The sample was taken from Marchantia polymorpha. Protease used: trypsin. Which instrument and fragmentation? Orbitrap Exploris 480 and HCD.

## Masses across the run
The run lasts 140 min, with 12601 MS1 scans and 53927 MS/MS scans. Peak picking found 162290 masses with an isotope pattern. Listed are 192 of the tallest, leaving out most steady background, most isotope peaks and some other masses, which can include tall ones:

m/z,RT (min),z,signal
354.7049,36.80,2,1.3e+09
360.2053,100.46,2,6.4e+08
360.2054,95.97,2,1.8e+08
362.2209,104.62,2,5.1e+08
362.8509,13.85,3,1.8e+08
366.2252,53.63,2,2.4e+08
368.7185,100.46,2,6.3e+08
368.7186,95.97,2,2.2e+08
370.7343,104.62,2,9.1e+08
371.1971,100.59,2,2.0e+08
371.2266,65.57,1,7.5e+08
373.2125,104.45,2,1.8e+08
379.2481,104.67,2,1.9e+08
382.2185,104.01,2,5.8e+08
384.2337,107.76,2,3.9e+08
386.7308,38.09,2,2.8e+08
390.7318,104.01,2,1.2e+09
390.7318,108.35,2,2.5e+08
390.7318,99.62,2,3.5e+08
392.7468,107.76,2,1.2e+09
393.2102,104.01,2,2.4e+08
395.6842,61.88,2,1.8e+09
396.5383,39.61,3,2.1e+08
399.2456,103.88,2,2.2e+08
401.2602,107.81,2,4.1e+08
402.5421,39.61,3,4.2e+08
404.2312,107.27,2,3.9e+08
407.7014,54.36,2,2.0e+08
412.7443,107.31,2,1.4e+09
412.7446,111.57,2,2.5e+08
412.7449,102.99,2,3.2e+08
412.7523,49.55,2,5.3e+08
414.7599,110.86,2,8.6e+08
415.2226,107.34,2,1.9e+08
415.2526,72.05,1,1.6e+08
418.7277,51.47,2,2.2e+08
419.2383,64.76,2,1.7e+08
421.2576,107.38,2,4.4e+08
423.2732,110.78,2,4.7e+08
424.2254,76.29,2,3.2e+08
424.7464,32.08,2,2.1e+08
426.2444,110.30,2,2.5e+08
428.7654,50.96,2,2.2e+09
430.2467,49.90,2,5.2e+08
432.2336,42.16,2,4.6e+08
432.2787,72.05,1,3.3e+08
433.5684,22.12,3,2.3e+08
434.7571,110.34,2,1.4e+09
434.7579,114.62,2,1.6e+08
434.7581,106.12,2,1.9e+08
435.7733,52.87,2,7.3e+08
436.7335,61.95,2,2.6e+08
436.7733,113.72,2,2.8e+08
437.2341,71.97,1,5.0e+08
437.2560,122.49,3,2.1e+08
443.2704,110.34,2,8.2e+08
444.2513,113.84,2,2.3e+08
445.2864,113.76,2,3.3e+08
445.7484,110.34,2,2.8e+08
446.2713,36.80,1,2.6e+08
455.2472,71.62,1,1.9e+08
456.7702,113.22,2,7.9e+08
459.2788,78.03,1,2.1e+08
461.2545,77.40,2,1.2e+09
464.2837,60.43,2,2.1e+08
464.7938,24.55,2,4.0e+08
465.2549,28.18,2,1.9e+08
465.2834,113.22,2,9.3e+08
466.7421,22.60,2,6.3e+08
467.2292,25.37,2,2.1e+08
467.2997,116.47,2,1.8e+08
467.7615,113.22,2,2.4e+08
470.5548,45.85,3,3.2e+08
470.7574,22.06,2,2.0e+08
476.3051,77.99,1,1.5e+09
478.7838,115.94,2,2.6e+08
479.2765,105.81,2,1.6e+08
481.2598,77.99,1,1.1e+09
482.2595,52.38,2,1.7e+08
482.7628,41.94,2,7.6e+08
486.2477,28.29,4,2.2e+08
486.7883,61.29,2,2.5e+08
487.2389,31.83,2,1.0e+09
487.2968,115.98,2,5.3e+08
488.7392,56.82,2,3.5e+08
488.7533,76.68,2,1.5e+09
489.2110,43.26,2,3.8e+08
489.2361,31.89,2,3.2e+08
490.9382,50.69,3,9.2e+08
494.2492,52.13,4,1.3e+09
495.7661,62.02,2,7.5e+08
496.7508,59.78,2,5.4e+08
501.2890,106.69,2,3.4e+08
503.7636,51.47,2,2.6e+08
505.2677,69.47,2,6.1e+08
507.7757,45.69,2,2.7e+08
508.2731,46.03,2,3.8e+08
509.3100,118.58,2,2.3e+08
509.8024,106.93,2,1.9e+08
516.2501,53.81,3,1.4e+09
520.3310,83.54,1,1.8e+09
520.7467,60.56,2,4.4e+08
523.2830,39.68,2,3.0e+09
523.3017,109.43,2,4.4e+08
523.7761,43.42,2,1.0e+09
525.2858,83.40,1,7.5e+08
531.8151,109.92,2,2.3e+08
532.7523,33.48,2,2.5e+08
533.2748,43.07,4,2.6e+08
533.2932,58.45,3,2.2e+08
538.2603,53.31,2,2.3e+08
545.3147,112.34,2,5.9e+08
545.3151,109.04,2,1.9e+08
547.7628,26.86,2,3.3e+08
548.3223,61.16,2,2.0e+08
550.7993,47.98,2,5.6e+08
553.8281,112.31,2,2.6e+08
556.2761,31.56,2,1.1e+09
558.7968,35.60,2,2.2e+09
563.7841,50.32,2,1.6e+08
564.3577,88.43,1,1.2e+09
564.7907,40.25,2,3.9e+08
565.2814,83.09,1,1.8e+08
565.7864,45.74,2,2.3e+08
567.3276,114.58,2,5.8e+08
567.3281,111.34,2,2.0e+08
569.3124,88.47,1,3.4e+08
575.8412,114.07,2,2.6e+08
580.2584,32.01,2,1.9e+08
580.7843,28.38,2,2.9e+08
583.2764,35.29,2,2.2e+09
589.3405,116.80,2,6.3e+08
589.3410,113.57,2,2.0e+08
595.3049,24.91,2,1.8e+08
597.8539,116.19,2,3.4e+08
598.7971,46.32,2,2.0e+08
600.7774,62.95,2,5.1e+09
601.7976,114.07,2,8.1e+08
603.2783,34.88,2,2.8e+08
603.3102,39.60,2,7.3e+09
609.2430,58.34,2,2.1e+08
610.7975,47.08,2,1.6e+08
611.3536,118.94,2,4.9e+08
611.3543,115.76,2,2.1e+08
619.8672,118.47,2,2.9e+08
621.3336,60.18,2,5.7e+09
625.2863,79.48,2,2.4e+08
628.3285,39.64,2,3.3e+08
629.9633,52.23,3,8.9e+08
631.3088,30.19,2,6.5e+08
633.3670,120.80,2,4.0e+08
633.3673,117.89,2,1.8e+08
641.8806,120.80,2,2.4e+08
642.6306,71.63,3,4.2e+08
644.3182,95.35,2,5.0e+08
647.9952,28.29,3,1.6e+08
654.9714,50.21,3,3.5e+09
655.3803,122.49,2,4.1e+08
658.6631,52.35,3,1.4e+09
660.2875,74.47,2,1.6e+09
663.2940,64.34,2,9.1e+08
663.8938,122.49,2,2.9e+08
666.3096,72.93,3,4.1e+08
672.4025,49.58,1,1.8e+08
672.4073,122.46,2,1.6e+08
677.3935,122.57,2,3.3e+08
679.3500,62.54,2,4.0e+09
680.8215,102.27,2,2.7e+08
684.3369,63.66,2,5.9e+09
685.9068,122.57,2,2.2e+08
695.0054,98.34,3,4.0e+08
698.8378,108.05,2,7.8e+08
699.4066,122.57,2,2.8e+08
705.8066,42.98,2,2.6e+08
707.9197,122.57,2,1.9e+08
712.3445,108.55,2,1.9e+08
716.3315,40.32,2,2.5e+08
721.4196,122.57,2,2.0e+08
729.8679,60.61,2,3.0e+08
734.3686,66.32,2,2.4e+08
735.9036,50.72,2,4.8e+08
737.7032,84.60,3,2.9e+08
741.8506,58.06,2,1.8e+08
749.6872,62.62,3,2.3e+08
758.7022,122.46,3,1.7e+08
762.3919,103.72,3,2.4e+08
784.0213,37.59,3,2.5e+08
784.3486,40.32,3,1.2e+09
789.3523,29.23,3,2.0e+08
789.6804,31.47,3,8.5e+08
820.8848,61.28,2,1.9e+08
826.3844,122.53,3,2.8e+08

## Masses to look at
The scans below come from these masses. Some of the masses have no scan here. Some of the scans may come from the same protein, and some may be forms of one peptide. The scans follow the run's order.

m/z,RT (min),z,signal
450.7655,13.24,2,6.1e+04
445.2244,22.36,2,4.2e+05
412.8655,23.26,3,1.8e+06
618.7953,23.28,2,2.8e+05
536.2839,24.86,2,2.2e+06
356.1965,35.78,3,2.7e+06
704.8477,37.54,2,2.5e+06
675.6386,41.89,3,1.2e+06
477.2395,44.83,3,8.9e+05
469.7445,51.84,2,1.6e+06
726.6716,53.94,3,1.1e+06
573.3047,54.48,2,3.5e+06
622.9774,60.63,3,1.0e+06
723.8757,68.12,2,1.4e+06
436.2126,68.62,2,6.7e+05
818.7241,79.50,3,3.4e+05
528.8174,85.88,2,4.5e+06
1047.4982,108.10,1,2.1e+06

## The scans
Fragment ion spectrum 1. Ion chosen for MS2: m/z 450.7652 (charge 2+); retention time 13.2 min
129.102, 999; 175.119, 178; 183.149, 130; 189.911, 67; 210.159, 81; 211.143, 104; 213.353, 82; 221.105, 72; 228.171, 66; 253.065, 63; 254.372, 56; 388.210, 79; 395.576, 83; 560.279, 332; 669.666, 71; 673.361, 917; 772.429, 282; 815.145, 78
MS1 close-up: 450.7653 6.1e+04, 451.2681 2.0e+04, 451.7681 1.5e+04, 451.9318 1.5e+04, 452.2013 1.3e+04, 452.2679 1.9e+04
Fragment matches: 175.119 is y1 +R | 560.279 is y5 | 673.361 is y6 +I | 772.429 is y7 +V | 228.171 is b2 +KV | 210.159 is b2-H2O | 211.143 is b2-NH3
Candidates: {"KVIANAER": "99%"}
From: Uncharacterized protein (Mp_1g01130, A0AAF6AK76)

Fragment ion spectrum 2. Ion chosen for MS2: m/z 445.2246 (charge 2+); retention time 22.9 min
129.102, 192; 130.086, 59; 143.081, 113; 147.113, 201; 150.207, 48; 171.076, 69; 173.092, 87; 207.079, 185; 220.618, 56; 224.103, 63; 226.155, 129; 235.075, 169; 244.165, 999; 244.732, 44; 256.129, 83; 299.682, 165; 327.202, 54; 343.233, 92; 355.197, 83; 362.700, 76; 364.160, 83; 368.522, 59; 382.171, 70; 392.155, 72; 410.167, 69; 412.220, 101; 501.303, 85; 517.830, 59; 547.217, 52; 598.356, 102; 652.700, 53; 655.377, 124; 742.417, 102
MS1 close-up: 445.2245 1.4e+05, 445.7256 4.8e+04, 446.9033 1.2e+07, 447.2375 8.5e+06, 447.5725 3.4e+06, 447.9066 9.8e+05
Fragment matches: 147.113 is y1 +K | 244.165 is y2 +P | 343.233 is y3 +V | 501.303 is y5 +SA | 598.356 is y6 +P | 299.682 is y6^2+ | 655.377 is y7 +G | 235.075 is b2 +M[+15.9949]S | 547.217 is b6 | 129.102 is y1-H2O | 130.086 is y1-NH3 | 226.155 is y2-H2O | 362.700 is y8-H2O^2+ | 171.076 is b2-CH4SO | 207.079 is a2 | 256.129 is PSA internal | 355.197 is PSAV internal
Candidates: {"M[+15.9949]SGPSAVPK": "99%"}
From: Uncharacterized protein (Mp_1g01130, A0AAF6AK76)

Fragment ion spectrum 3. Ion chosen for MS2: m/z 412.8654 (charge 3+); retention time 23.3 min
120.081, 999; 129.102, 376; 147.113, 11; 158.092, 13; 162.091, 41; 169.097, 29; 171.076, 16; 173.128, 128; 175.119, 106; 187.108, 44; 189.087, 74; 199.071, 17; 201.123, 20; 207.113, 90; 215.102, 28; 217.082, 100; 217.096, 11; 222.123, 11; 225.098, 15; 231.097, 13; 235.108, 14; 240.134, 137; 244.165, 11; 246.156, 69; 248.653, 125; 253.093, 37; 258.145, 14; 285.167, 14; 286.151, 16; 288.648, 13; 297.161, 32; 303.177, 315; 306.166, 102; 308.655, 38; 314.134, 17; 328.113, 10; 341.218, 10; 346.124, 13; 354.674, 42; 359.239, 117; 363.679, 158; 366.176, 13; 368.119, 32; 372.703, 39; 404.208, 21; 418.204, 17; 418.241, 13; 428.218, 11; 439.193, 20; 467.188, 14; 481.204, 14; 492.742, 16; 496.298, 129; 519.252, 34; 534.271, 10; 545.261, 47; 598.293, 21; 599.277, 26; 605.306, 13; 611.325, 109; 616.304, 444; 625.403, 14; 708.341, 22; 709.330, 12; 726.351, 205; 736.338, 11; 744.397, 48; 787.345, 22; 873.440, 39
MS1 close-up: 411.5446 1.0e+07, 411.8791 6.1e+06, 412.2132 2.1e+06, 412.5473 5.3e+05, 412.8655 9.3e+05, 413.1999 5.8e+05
Fragment matches: 175.119 is y1 +R | 303.177 is y2 +Q | 418.204 is y3 +D | 519.252 is y4 +T | 616.304 is y5 +P | 308.655 is y5^2+ | 744.397 is y6 +K | 372.703 is y6^2+ | 873.440 is y7 +E | 545.261 is y9^2+ +SE | 235.108 is b2 +FS | 158.092 is y1-NH3 | 285.167 is y2-H2O | 286.151 is y2-NH3 | 598.293 is y5-H2O | 599.277 is y5-NH3 | 428.218 is y7-H2O^2+ | 492.742 is y8-H2O^2+ | 217.096 is b2-H2O | 207.113 is a2 | 189.087 is SE-CO internal | 199.071 is SE-H2O internal | 217.082 is SE internal | 240.134 is EK-H2O internal | 258.145 is EK internal | 314.134 is PTD internal | 328.113 is SEE-H2O internal | 346.124 is SEE internal | 120.081 is immonium F
Candidates: {"FSEEKPTDQR": "99%"}
From: Dolichyl-diphosphooligosaccharide--protein glycosyltransferase 48 kDa subunit (Mp_1g00830, A0AAF6AK28)

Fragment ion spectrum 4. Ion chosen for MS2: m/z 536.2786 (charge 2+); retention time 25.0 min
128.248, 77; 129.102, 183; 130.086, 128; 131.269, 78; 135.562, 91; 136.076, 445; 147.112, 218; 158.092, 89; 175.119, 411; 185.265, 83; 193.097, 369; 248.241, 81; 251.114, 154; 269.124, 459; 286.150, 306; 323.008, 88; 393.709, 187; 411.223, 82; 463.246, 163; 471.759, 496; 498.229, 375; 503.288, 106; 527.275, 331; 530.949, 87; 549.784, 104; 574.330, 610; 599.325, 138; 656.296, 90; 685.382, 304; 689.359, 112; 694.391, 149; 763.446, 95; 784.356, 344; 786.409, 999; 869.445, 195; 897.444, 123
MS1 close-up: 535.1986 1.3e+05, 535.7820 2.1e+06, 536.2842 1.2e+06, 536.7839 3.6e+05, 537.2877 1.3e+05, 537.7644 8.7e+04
Fragment matches: 175.119 is y1 +R | 503.288 is y5 | 574.330 is y6 +A | 689.359 is y7 +D | 786.409 is y8 +P | 393.709 is y8^2+ | 471.759 is y9^2+ +R | 286.150 is b2 +ER | 498.229 is b4 +PD | 656.296 is b6 +AS | 784.356 is b8 +AG | 897.444 is b9 +L | 158.092 is y1-NH3 | 463.246 is y9-NH3^2+ | 269.124 is b2-NH3 | 869.445 is a9 | 527.275 is precursor-H2O^2+
Candidates: {"ERPDASAGLR": "99%"}
From: C3H1-type domain-containing protein (Mp_5g00230, A0AAF6BDD2)

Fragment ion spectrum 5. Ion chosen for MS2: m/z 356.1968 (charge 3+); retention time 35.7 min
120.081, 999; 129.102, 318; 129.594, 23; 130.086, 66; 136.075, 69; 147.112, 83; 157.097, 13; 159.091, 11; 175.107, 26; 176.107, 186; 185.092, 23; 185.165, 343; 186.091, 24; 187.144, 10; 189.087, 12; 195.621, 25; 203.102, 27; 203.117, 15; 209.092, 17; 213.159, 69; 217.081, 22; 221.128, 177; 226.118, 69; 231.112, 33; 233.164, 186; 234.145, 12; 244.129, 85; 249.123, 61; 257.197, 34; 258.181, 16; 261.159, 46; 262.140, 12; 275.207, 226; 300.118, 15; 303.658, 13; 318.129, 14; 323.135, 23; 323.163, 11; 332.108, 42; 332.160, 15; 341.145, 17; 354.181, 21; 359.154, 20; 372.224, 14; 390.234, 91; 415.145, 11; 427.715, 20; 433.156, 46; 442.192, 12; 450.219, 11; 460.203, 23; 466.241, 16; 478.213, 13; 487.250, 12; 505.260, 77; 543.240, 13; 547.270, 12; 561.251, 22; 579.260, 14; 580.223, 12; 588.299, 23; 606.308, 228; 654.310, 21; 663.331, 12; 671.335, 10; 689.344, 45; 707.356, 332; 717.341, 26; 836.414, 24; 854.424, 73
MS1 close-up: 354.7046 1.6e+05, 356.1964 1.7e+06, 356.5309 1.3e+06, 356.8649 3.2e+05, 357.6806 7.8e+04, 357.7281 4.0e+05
Fragment matches: 147.112 is y1 +K | 275.207 is y2 +K | 390.234 is y3 +D | 195.621 is y3^2+ | 505.260 is y4 +D | 606.308 is y5 +T | 303.658 is y5^2+ | 707.356 is y6 +T | 354.181 is y6^2+ | 854.424 is y7 +F | 427.715 is y7^2+ | 213.159 is b2 +VL | 129.102 is y1-H2O | 130.086 is y1-NH3 | 257.197 is y2-H2O | 258.181 is y2-NH3 | 129.594 is y2-NH3^2+ | 372.224 is y3-H2O | 487.250 is y4-H2O | 244.129 is y4-H2O^2+ | 588.299 is y5-H2O | 689.344 is y6-H2O | 836.414 is y7-H2O | 185.165 is a2 | 175.107 is TT-CO internal | 185.092 is TT-H2O internal | 189.087 is TD-CO internal | 203.102 is TT internal | 217.081 is TD internal | 221.128 is FT-CO internal | 231.112 is FT-H2O internal | 233.164 is LF-CO internal | 249.123 is FT internal | 261.159 is LF internal | 300.118 is TTD-H2O internal | 318.129 is TTD internal | 332.108 is TDD internal | 359.154 is DDK internal | 433.156 is TTDD internal | 460.203 is TDDK internal | 120.081 is immonium F
Candidates: {"VLFTTDDKK": "99%"}
From: Uncharacterized protein (Mp_1g01130, A0AAF6AK76)

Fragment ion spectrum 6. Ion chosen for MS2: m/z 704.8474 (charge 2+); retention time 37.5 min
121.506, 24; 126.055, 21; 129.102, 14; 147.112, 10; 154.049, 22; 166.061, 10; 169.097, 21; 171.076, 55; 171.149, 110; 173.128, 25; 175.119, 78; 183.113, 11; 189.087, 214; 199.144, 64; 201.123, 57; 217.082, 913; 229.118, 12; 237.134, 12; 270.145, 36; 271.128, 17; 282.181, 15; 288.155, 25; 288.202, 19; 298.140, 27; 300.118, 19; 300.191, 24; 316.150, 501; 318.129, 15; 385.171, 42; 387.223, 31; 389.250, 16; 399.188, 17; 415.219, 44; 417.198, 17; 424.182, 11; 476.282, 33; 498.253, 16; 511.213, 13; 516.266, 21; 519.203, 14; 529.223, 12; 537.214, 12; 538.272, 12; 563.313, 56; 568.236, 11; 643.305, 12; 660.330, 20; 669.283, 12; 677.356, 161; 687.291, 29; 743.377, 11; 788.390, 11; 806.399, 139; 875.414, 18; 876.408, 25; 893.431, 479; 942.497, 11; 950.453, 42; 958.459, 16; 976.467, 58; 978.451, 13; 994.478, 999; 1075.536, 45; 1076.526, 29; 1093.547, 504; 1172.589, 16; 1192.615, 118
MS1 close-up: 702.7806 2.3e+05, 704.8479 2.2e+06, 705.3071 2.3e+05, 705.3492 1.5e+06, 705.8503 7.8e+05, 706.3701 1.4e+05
Fragment matches: 175.119 is y1 +R | 288.202 is y2 +I | 389.250 is y3 +T | 476.282 is y4 +S | 563.313 is y5 +S | 677.356 is y6 +N | 806.399 is y7 +E | 893.431 is y8 +S | 994.478 is y9 +T | 1093.547 is y10 +V | 1192.615 is y11 +V | 217.082 is b2 +SE | 316.150 is b3 +V | 415.219 is b4 +V | 516.266 is b5 +T | 660.330 is y6-NH3 | 788.390 is y7-H2O | 875.414 is y8-H2O | 876.408 is y8-NH3 | 976.467 is y9-H2O | 1075.536 is y10-H2O | 1076.526 is y10-NH3 | 538.272 is y10-H2O^2+ | 298.140 is b3-H2O | 498.253 is b5-H2O | 189.087 is a2 | 288.155 is a3 | 387.223 is a4 | 171.149 is VV-CO internal | 173.128 is VT-CO internal | 183.113 is VT-H2O internal | 199.144 is VV internal | 201.123 is VT internal | 229.118 is EV internal | 282.181 is VVT-H2O internal | 300.118 is TSE-H2O internal | 300.191 is VVT internal | 318.129 is TSE internal | 417.198 is VTSE internal
Candidates: {"SEVVTSENSSTIR": "99%"}
From: Uncharacterized protein (Mp_1g01130, A0AAF6AK76)

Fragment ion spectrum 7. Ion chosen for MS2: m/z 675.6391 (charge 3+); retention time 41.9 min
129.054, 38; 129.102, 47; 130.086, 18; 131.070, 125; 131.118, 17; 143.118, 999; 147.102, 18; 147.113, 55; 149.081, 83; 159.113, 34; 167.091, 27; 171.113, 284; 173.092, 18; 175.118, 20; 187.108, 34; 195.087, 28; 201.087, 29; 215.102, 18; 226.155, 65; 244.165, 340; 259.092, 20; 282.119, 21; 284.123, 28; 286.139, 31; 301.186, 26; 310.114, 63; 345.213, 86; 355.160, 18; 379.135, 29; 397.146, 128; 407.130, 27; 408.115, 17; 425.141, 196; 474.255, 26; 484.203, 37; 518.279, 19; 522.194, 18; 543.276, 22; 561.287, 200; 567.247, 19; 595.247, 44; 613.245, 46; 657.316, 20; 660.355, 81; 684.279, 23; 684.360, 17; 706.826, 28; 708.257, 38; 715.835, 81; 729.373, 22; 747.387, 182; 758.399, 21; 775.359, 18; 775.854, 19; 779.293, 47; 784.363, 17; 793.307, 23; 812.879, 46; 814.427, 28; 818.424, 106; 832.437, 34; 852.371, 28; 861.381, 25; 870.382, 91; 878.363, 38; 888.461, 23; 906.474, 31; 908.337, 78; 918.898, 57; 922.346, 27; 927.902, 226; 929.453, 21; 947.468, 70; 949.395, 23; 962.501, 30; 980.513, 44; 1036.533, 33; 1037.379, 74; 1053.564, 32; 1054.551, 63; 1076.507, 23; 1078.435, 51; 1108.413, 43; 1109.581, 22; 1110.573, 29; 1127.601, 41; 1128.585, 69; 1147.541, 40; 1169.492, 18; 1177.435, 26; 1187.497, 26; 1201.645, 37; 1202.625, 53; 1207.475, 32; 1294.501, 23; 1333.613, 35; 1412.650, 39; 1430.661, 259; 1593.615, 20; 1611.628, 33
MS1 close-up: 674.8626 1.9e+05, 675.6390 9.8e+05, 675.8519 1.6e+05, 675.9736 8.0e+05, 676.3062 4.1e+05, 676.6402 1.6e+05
Fragment matches: 147.113 is y1 +K | 244.165 is y2 +P | 345.213 is y3 +T | 474.255 is y4 +E | 561.287 is y5 +S | 660.355 is y6 +V | 747.387 is y7 +S | 818.424 is y8 +A | 947.468 is y9 +E | 1076.507 is y10 +E | 1147.541 is y11 +A | 1333.613 is y13 +GE | 1430.661 is y14 +P | 715.835 is y14^2+ | 784.363 is y15^2+ +H | 812.879 is y16^2+ +G | 870.382 is y17^2+ +N[+0.9840] | 927.902 is y18^2+ +D | 171.113 is b2 +AV | 286.139 is b3 +D | 595.247 is b6 +N[+0.9840]GH | 878.363 is b9 +PGE | 949.395 is b10 +A | 1078.435 is b11 +E | 1207.475 is b12 +E | 129.102 is y1-H2O | 130.086 is y1-NH3 | 226.155 is y2-H2O | 543.276 is y5-H2O | 729.373 is y7-H2O | 929.453 is y9-H2O | 1412.650 is y14-H2O | 706.826 is y14-H2O^2+ | 775.359 is y15-H2O^2+ | 775.854 is y15-NH3^2+ | 861.381 is y17-H2O^2+ | 918.898 is y18-H2O^2+ | 143.118 is a2 | 567.247 is a6 | 159.113 is SV-CO internal | 167.091 is GH-CO internal | 173.092 is EA-CO internal | 187.108 is SV internal | 195.087 is GH internal | 201.087 is EA internal | 215.102 is VD internal | 259.092 is EE internal | 284.123 is PGE internal | 310.114 is N[+0.9840]GH internal | 355.160 is PGEA internal | 425.141 is DN[+0.9840]GH internal | 484.203 is PGEAE internal | 613.245 is PGEAEE internal
Candidates: {"AVDN[+0.9840]GHPGEAEEASVSETPK": "99%"}
From: Uncharacterized protein (Mp_1g01130, A0AAF6AK76)

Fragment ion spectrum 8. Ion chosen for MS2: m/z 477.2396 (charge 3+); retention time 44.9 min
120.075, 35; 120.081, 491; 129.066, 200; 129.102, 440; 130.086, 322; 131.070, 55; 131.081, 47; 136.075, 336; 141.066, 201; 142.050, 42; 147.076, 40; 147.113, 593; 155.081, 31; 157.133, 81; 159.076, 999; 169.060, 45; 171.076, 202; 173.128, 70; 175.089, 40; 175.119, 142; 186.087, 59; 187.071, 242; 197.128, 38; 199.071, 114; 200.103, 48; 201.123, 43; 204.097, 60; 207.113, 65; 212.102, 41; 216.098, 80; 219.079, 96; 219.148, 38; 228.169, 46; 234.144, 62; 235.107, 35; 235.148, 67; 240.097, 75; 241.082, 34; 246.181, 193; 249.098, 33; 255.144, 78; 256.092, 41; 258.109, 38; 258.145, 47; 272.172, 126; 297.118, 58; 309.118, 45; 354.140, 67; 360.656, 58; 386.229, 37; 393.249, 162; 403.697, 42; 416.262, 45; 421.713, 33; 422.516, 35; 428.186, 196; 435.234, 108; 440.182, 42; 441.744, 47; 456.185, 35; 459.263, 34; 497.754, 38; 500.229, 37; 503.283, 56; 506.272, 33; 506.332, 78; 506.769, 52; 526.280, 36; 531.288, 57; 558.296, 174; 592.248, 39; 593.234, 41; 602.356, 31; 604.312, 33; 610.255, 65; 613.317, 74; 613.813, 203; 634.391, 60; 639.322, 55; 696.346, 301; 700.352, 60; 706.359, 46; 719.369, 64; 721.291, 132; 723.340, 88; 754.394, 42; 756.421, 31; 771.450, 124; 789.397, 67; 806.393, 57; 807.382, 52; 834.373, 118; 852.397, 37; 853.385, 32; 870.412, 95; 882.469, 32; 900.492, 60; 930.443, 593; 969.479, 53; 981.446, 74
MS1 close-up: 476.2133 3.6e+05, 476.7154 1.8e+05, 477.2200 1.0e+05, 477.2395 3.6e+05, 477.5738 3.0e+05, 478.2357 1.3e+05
Fragment matches: 147.113 is y1 +K | 246.181 is y2 +V | 393.249 is y3 +F | 197.128 is y3^2+ | 506.332 is y4 +I | 634.391 is y5 +Q | 771.450 is y6 +H | 386.229 is y6^2+ | 900.492 is y7 +E | 558.296 is y9^2+ +SQ | 187.071 is b2 +DA | 129.102 is y1-H2O | 130.086 is y1-NH3 | 228.169 is y2-H2O | 441.744 is y7-H2O^2+ | 613.317 is y10-H2O^2+ | 613.813 is y10-NH3^2+ | 169.060 is b2-H2O | 297.118 is b3-H2O | 159.076 is a2 | 526.280 is HQIF internal | 120.081 is immonium F
Candidates: {"DAQSQEHQIFVK": "99%"}
From: PGG domain-containing protein (AXG93_3384s1430, A0A176WF08)

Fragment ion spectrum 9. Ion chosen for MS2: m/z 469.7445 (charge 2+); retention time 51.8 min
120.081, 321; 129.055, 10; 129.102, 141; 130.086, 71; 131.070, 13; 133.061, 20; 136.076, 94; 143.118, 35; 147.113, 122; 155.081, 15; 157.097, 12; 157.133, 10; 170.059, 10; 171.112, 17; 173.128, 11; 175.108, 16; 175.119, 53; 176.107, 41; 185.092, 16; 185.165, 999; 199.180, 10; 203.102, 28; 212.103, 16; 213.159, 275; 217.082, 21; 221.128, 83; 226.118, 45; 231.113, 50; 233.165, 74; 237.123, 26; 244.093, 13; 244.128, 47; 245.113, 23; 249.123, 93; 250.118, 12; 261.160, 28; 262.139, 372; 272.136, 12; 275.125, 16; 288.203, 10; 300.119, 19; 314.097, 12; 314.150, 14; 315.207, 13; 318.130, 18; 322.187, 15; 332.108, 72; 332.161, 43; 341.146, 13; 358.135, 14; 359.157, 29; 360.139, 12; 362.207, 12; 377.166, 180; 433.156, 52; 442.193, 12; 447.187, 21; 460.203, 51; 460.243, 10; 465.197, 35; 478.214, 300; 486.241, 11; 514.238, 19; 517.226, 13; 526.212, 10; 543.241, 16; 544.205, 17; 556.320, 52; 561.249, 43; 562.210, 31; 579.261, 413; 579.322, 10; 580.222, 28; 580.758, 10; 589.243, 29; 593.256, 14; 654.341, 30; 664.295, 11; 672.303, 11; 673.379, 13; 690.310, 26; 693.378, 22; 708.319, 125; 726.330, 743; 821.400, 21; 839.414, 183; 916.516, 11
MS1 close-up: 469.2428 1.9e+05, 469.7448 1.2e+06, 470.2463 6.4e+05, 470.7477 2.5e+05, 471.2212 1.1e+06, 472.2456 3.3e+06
Relative to scan 5, the neutral mass is about 128.09 Da lighter. Recurring here: that scan's b2 and y1. Moved by the same mass: that scan's y3 to 262.139 (y2 here), y4 to 377.166 (y3 here), y5 to 478.214 (y4 here), y6 to 579.261 (y5 here), y7 to 726.330 (y6 here).
Fragment matches: 147.113 is y1 +K | 262.139 is y2 +D | 377.166 is y3 +D | 478.214 is y4 +T | 579.261 is y5 +T | 726.330 is y6 +F | 839.414 is y7 +L | 213.159 is b2 +VL | 129.102 is y1-H2O | 130.086 is y1-NH3 | 244.128 is y2-H2O | 245.113 is y2-NH3 | 359.157 is y3-H2O | 360.139 is y3-NH3 | 460.203 is y4-H2O | 561.249 is y5-H2O | 708.319 is y6-H2O | 821.400 is y7-H2O | 185.165 is a2 | 175.108 is TT-CO internal | 185.092 is TT-H2O internal | 203.102 is TT internal | 217.082 is TD internal | 221.128 is FT-CO internal | 231.113 is FT-H2O internal | 233.165 is LF-CO internal | 249.123 is FT internal | 261.160 is LF internal | 300.119 is TTD-H2O internal | 314.097 is TDD-H2O internal | 318.130 is TTD internal | 332.108 is TDD internal | 362.207 is LFT internal | 433.156 is TTDD internal | 465.197 is FTTD internal | 120.081 is immonium F
Candidates: {"VLFTTDDK": "99%"}
From: Uncharacterized protein (Mp_1g01130, A0AAF6AK76)

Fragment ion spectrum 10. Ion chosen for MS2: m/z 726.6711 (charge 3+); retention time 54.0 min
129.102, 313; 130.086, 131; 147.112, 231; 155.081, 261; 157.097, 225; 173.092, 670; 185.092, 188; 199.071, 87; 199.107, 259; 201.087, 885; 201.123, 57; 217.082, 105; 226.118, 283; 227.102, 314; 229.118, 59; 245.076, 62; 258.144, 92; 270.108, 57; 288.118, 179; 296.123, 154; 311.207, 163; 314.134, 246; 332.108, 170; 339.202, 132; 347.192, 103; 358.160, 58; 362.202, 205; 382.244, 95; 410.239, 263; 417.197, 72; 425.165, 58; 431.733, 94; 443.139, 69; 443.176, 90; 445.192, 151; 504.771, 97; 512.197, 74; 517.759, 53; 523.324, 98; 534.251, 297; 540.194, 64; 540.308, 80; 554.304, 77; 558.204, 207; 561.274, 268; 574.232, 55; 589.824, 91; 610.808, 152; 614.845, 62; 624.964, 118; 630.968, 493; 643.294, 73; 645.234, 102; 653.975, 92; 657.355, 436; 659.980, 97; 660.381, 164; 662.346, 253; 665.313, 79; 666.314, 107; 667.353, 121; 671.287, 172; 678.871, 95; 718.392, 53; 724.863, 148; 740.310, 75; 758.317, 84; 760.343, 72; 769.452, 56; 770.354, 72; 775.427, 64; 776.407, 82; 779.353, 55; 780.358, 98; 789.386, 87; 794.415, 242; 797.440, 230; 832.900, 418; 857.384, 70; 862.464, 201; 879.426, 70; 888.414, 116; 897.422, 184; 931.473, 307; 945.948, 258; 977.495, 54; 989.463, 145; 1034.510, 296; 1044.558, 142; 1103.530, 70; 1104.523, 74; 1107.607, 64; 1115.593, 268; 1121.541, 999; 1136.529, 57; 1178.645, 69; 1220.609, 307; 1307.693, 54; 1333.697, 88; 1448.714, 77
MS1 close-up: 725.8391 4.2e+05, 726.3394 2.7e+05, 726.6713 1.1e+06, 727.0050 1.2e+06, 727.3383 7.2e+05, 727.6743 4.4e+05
Fragment matches: 147.112 is y1 +K | 362.202 is y3 +SQ | 534.251 is y5 +GD | 662.346 is y6 +K | 775.427 is y7 +L | 862.464 is y8 +S | 431.733 is y8^2+ | 977.495 is y9 +D | 1034.510 is y10 +G | 517.759 is y10^2+ | 1121.541 is y11 +S | 561.274 is y11^2+ | 1220.609 is y12 +V | 610.808 is y12^2+ | 1333.697 is y13 +L | 667.353 is y13^2+ | 1448.714 is y14 +D | 724.863 is y14^2+ | 789.386 is y15^2+ +E | 832.900 is y16^2+ +S | 897.422 is y17^2+ +E | 945.948 is y18^2+ +P | 630.968 is y18^3+ | 989.463 is y19^2+ +S | 659.980 is y19^3+ | 201.087 is b2 +AE | 288.118 is b3 +S | 129.102 is y1-H2O | 130.086 is y1-NH3 | 258.144 is y2-NH3 | 1103.530 is y11-H2O | 1104.523 is y11-NH3 | 888.414 is y17-H2O^2+ | 270.108 is b3-H2O | 173.092 is a2 | 157.097 is SP-CO internal | 185.092 is SP internal | 199.071 is ES-H2O internal | 199.107 is PE-CO internal | 201.123 is SL internal | 217.082 is ES internal | 227.102 is PE internal | 229.118 is DL internal | 245.076 is ED internal | 296.123 is ESP-H2O internal | 314.134 is ESP internal | 332.108 is SED internal | 358.160 is EDL internal | 443.176 is ESPE internal | 445.192 is SEDL internal | 558.204 is PESED internal | 671.287 is PESEDL internal
Candidates: {"AESPESEDLVSGDSLKGDSQK": "99%"}
From: Uncharacterized protein (Mp_1g01130, A0AAF6AK76)

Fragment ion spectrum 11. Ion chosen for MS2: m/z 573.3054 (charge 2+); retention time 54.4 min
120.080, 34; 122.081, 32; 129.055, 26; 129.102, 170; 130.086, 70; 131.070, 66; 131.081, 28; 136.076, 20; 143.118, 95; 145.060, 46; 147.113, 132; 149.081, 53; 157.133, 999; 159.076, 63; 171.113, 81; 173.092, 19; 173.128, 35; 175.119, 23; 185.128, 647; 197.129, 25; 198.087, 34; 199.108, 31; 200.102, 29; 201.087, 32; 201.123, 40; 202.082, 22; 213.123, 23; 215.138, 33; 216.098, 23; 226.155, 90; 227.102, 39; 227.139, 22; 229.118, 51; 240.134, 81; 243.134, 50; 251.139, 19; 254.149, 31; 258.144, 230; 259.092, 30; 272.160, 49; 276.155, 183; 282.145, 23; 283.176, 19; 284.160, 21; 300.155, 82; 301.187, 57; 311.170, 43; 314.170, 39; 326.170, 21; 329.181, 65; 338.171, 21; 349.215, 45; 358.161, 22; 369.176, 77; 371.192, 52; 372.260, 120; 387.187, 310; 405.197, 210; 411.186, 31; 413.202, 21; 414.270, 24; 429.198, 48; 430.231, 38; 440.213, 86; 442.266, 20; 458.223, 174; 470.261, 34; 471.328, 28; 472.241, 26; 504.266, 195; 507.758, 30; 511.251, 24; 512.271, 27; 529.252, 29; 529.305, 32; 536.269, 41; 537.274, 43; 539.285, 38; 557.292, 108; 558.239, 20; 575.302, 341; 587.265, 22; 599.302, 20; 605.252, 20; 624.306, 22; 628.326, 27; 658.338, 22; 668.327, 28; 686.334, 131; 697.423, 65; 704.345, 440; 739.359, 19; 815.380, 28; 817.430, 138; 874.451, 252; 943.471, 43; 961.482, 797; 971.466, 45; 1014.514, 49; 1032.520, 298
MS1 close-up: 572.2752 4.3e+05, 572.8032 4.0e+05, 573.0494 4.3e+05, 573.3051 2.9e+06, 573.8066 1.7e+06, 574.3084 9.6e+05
Fragment matches: 147.113 is y1 +K | 276.155 is y2 +E | 405.197 is y3 +E | 504.266 is y4 +V | 575.302 is y5 +A | 704.345 is y6 +E | 817.430 is y7 +L | 874.451 is y8 +G | 961.482 is y9 +S | 1032.520 is y10 +A | 185.128 is b2 +LA | 272.160 is b3 +S | 329.181 is b4 +G | 442.266 is b5 +L | 129.102 is y1-H2O | 130.086 is y1-NH3 | 258.144 is y2-H2O | 387.187 is y3-H2O | 557.292 is y5-H2O | 686.334 is y6-H2O | 943.471 is y9-H2O | 472.241 is y9-H2O^2+ | 1014.514 is y10-H2O | 507.758 is y10-H2O^2+ | 254.149 is b3-H2O | 311.170 is b4-H2O | 157.133 is a2 | 301.187 is a4 | 414.270 is a5 | 131.081 is AS-CO internal | 143.118 is GL-CO internal | 145.060 is SG internal | 159.076 is AS internal | 171.113 is GL internal | 173.092 is EA-CO internal | 198.087 is ASG-H2O internal | 201.087 is EA internal | 201.123 is VE-CO internal | 215.138 is LE-CO internal | 216.098 is ASG internal | 229.118 is VE internal | 243.134 is LE internal | 259.092 is EE internal | 282.145 is GLE-H2O internal | 300.155 is GLE internal | 314.170 is LEA internal | 358.161 is VEE internal | 371.192 is GLEA internal | 429.198 is EAVE internal
Candidates: {"LASGLEAVEEK": "99%"}
From: Uncharacterized protein (Mp_1g01130, A0AAF6AK76)

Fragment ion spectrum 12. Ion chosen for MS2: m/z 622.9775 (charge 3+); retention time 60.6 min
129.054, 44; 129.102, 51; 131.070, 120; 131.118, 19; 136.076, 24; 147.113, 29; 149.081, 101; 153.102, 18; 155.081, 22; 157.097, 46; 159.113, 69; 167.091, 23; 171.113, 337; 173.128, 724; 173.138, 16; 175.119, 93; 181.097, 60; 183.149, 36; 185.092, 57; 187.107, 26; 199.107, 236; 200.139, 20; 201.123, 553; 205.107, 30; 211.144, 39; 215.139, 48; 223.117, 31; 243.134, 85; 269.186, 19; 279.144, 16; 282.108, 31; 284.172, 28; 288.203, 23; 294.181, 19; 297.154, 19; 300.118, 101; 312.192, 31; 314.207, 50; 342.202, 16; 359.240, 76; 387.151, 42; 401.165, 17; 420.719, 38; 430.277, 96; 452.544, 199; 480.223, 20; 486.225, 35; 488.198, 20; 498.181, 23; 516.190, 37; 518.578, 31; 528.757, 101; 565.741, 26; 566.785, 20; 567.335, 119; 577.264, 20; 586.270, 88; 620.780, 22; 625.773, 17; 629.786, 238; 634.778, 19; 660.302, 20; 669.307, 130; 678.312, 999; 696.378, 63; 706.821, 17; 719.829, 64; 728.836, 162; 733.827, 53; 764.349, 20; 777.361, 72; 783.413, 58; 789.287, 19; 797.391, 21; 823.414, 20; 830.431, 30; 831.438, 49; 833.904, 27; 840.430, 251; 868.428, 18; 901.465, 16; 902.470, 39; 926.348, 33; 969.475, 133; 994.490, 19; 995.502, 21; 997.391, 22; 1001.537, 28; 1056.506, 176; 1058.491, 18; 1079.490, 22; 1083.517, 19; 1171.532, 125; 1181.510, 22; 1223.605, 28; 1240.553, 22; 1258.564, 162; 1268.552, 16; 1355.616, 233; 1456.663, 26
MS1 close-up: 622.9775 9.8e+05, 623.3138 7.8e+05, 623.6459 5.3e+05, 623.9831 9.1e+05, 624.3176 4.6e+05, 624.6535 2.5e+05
Fragment matches: 175.119 is y1 +R | 288.203 is y2 +L | 359.240 is y3 +A | 430.277 is y4 +A | 567.335 is y5 +H | 284.172 is y5^2+ | 696.378 is y6 +E | 783.413 is y7 +S | 840.430 is y8 +G | 420.719 is y8^2+ | 969.475 is y9 +E | 1056.506 is y10 +S | 528.757 is y10^2+ | 586.270 is y11^2+ +D | 1258.564 is y12 +S | 629.786 is y12^2+ | 1355.616 is y13 +P | 678.312 is y13^2+ | 1456.663 is y14 +T | 728.836 is y14^2+ | 777.361 is y15^2+ +P | 518.578 is y15^3+ | 833.904 is y16^2+ +L | 201.123 is b2 +SI | 314.207 is b3 +L | 577.264 is y11-H2O^2+ | 1240.553 is y12-H2O | 620.780 is y12-H2O^2+ | 669.307 is y13-H2O^2+ | 719.829 is y14-H2O^2+ | 173.128 is a2 | 157.097 is PS-CO internal | 171.113 is PT-CO internal | 181.097 is PT-H2O internal | 183.149 is LP-CO internal | 185.092 is PS internal | 199.107 is PT internal | 211.144 is LP internal | 282.108 is PSD-H2O internal | 294.181 is LPT-H2O internal | 300.118 is PSD internal | 312.192 is LPT internal | 387.151 is PSDS internal | 401.165 is TPSD internal | 516.190 is PSDSE internal
Candidates: {"SILPTPSDSEGSEHAALR": "99%"}
From: Uncharacterized protein (Mp_1g01130, A0AAF6AK76)

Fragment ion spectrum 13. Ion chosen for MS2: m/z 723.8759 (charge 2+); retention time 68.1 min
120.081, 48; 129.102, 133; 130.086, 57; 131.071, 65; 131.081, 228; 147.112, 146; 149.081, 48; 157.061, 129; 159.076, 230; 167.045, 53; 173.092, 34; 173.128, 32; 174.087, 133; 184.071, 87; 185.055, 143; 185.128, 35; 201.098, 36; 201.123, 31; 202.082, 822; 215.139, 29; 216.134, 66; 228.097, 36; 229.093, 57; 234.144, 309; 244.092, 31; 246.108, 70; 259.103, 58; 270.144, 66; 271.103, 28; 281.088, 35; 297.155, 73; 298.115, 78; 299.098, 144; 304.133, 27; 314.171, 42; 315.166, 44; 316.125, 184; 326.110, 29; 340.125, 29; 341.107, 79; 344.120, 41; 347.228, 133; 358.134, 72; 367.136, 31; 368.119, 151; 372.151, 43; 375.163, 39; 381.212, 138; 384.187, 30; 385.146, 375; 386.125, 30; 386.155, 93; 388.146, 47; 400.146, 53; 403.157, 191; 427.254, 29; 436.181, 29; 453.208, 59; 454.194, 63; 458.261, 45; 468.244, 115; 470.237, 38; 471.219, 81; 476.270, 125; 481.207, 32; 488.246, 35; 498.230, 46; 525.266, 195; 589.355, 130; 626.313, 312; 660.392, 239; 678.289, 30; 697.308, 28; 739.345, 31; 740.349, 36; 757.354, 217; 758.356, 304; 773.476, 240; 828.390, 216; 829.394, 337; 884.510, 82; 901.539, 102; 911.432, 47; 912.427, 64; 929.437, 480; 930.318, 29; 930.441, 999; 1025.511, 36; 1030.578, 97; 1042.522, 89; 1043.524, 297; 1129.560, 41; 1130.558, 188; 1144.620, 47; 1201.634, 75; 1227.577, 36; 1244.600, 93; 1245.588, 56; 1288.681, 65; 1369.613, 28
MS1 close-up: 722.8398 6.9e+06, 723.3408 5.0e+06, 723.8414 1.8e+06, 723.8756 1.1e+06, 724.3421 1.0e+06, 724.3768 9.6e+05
Fragment matches: 147.112 is y1 +K | 234.144 is y2 +S | 347.228 is y3 +L | 476.270 is y4 +E | 589.355 is y5 +L | 660.392 is y6 +A | 773.476 is y7 +L | 901.539 is y8 +Q | 1030.578 is y9 +E | 1144.620 is y10 +N | 1201.634 is y11 +G | 1288.681 is y12 +S | 159.076 is b2 +SA | 246.108 is b3 +S | 129.102 is y1-H2O | 130.086 is y1-NH3 | 216.134 is y2-H2O | 458.261 is y4-H2O | 884.510 is y8-NH3 | 228.097 is b3-H2O | 400.146 is b5-NH3 | 131.081 is a2 | 259.103 is SGN internal | 314.171 is ALE internal | 372.151 is NEQ internal | 388.146 is SGNE internal | 427.254 is LALE internal
Candidates: {"SASGNEQLALELSK": "99%"}
From: Dolichyl-diphosphooligosaccharide--protein glycosyltransferase 48 kDa subunit (Mp_1g00830, A0AAF6AK28)
Probably co-isolated: SNNSITAMTGSFSK (2+, m/z 722.84): 202.082 is b2 | 316.125 is b3 | 381.212 is y3 | 403.157 is b4 | 468.244 is y4 | 525.266 is y5 | 626.313 is y6 | 757.354 is y7 | 828.390 is y8 | 929.437 is y9 | 1042.522 is y10 | 1129.560 is y11

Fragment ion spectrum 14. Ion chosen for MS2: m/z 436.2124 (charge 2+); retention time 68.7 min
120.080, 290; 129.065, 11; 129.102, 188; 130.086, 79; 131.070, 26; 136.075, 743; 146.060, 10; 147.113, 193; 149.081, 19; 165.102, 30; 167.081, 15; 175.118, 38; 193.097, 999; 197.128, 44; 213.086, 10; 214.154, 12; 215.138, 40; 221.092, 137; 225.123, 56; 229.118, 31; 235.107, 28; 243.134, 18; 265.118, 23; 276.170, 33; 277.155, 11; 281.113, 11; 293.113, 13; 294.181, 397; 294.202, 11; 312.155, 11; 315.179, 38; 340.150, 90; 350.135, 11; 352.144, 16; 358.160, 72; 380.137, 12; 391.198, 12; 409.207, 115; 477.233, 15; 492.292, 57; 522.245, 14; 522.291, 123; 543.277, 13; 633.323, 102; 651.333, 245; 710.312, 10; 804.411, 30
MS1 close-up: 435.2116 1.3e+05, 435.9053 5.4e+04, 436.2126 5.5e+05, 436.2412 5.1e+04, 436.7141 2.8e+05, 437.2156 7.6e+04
Fragment matches: 147.113 is y1 +K | 294.181 is y2 +F | 409.207 is y3 +D | 522.291 is y4 +L | 651.333 is y5 +E | 221.092 is b2 +GY | 350.135 is b3 +E | 129.102 is y1-H2O | 130.086 is y1-NH3 | 276.170 is y2-H2O | 277.155 is y2-NH3 | 391.198 is y3-H2O | 633.323 is y5-H2O | 193.097 is a2 | 215.138 is EL-CO internal | 225.123 is EL-H2O internal | 229.118 is LD internal | 243.134 is EL internal | 265.118 is YE-CO internal | 293.113 is YE internal | 340.150 is ELD-H2O internal | 358.160 is ELD internal | 120.080 is immonium F | 136.075 is immonium Y
Candidates: {"GYELDFK": "98%"}
From: Dolichyl-diphosphooligosaccharide--protein glycosyltransferase 48 kDa subunit (Mp_1g00830, A0AAF6AK28)

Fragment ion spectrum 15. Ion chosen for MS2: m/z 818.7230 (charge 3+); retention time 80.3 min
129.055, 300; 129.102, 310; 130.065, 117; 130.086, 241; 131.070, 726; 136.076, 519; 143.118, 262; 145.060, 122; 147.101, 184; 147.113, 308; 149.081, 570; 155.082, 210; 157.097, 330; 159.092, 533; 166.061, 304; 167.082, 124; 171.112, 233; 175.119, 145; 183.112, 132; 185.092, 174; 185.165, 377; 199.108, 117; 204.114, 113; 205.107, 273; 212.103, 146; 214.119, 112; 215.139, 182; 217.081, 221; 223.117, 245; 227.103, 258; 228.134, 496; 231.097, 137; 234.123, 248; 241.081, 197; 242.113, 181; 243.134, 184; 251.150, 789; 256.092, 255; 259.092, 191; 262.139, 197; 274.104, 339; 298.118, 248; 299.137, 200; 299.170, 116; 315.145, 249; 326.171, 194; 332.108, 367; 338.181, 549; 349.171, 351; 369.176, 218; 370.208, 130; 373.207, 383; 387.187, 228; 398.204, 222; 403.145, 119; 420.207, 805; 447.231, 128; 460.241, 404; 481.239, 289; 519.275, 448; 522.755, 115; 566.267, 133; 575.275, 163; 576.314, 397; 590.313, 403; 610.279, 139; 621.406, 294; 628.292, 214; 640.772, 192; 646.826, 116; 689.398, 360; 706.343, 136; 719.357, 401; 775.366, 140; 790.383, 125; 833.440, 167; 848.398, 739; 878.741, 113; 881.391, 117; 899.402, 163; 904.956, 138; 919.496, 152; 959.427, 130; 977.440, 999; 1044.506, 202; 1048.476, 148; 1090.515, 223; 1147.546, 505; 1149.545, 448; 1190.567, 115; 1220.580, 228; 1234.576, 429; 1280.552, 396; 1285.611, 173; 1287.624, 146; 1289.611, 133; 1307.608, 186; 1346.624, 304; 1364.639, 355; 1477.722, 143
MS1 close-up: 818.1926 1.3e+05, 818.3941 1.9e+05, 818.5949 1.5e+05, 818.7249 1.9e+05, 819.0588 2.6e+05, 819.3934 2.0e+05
Fragment matches: 147.113 is y1 +K | 262.139 is y2 +D | 349.171 is y3 +S | 420.207 is y4 +A | 519.275 is y5 +V | 590.313 is y6 +A | 719.357 is y7 +E | 848.398 is y8 +E | 977.440 is y9 +E | 1090.515 is y10 +L | 1147.546 is y11 +G | 1234.576 is y12 +S | 251.150 is b2 +IH | 576.314 is b5 +PEV | 689.398 is b6 +L | 1149.545 is b10 | 575.275 is b10^2+ | 1220.580 is b11 +A | 1307.608 is b12 +S | 1364.639 is b13 +G | 1477.722 is b14 +L | 129.102 is y1-H2O | 130.086 is y1-NH3 | 959.427 is y9-H2O | 566.267 is b10-H2O^2+ | 1346.624 is b13-H2O | 256.092 is DAS-H2O internal | 274.104 is DAS internal | 326.171 is PEV internal | 332.108 is TDD internal | 387.187 is SGLE internal | 403.145 is TDDA internal
Candidates: {"IHPEVLETDDASGLEEEAVASDK": "99%"}
From: Uncharacterized protein (Mp_1g01130, A0AAF6AK76)

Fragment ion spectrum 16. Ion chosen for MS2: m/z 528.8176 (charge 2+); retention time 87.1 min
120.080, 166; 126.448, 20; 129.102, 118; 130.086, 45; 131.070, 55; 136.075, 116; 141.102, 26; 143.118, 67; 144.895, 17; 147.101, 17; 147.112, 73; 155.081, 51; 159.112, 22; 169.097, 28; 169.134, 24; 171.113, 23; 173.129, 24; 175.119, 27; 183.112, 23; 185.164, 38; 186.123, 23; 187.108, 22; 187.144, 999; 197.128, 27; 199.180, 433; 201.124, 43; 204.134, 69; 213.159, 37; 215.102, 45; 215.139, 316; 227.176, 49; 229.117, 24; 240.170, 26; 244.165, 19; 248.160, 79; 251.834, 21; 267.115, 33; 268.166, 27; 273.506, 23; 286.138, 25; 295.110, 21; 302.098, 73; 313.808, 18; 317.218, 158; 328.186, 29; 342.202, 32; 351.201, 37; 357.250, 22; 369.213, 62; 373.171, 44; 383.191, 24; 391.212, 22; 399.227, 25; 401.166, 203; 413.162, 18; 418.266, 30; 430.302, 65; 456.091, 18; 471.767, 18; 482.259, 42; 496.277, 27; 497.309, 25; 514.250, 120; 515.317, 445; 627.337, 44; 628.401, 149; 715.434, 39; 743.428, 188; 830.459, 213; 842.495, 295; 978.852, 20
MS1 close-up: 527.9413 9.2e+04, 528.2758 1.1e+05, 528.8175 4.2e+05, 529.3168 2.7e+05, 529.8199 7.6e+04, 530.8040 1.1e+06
Fragment matches: 147.112 is y1 +K | 204.134 is y2 +G | 317.218 is y3 +L | 430.302 is y4 +I | 715.434 is y7 +ADV | 830.459 is y8 +D | 227.176 is b2 +LI | 342.202 is b3 +D | 627.337 is b6 +ADV | 129.102 is y1-H2O | 130.086 is y1-NH3 | 186.123 is y2-H2O | 187.108 is y2-NH3 | 199.180 is a2 | 286.138 is ADV internal | 302.098 is DAD internal | 328.186 is DVI internal | 401.166 is DADV internal
Candidates: {"LIDADVILGK": "99%"}
From: Dolichyl-diphosphooligosaccharide--protein glycosyltransferase 48 kDa subunit (Mp_1g00830, A0AAF6AK28)

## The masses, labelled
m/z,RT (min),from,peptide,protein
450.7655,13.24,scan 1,KVIANAER,Uncharacterized protein (A0AAF6AK76)
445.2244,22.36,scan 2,M[+15.9949]SGPSAVPK,Uncharacterized protein (A0AAF6AK76)
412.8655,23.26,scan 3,FSEEKPTDQR,Dolichyl-diphosphooligosaccharide--protein glycosyltransferase 48 kDa subunit (A0AAF6AK28)
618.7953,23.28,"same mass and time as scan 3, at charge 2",FSEEKPTDQR,Dolichyl-diphosphooligosaccharide--protein glycosyltransferase 48 kDa subunit (A0AAF6AK28)
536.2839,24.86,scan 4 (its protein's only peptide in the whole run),ERPDASAGLR,C3H1-type domain-containing protein (A0AAF6BDD2) (rests on one peptide)
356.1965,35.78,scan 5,VLFTTDDKK,Uncharacterized protein (A0AAF6AK76)
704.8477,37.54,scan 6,SEVVTSENSSTIR,Uncharacterized protein (A0AAF6AK76)
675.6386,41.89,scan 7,AVDN[+0.9840]GHPGEAEEASVSETPK,Uncharacterized protein (A0AAF6AK76)
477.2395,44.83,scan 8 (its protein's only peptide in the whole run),DAQSQEHQIFVK,PGG domain-containing protein (A0A176WF08) (rests on one peptide)
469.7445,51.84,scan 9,VLFTTDDK,Uncharacterized protein (A0AAF6AK76)
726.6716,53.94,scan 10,AESPESEDLVSGDSLKGDSQK,Uncharacterized protein (A0AAF6AK76)
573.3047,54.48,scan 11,LASGLEAVEEK,Uncharacterized protein (A0AAF6AK76)
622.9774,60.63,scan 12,SILPTPSDSEGSEHAALR,Uncharacterized protein (A0AAF6AK76)
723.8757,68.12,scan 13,SASGNEQLALELSK,Dolichyl-diphosphooligosaccharide--protein glycosyltransferase 48 kDa subunit (A0AAF6AK28)
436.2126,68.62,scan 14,GYELDFK,Dolichyl-diphosphooligosaccharide--protein glycosyltransferase 48 kDa subunit (A0AAF6AK28)
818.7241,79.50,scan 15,IHPEVLETDDASGLEEEAVASDK,Uncharacterized protein (A0AAF6AK76)
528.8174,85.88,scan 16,LIDADVILGK,Dolichyl-diphosphooligosaccharide--protein glycosyltransferase 48 kDa subunit (A0AAF6AK28)
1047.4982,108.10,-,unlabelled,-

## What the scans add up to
- Scans 1, 2, 5, 6, 7, 9, 10, 11, 12 and 15: 10 peptides of Uncharacterized protein (Mp_1g01130, A0AAF6AK76). These scans cover residues 196-208, 799-809, 839-861, 1049-1068, 1080-1100, 1190-1205 and 1219-1245 of its 1532 residues.
- Scans 3, 13, 14 and 16: 4 peptides of Dolichyl-diphosphooligosaccharide--protein glycosyltransferase 48 kDa subunit (Mp_1g00830, A0AAF6AK28). These scans cover residues 24-33, 58-64, 167-176 and 270-283 of its 437 residues.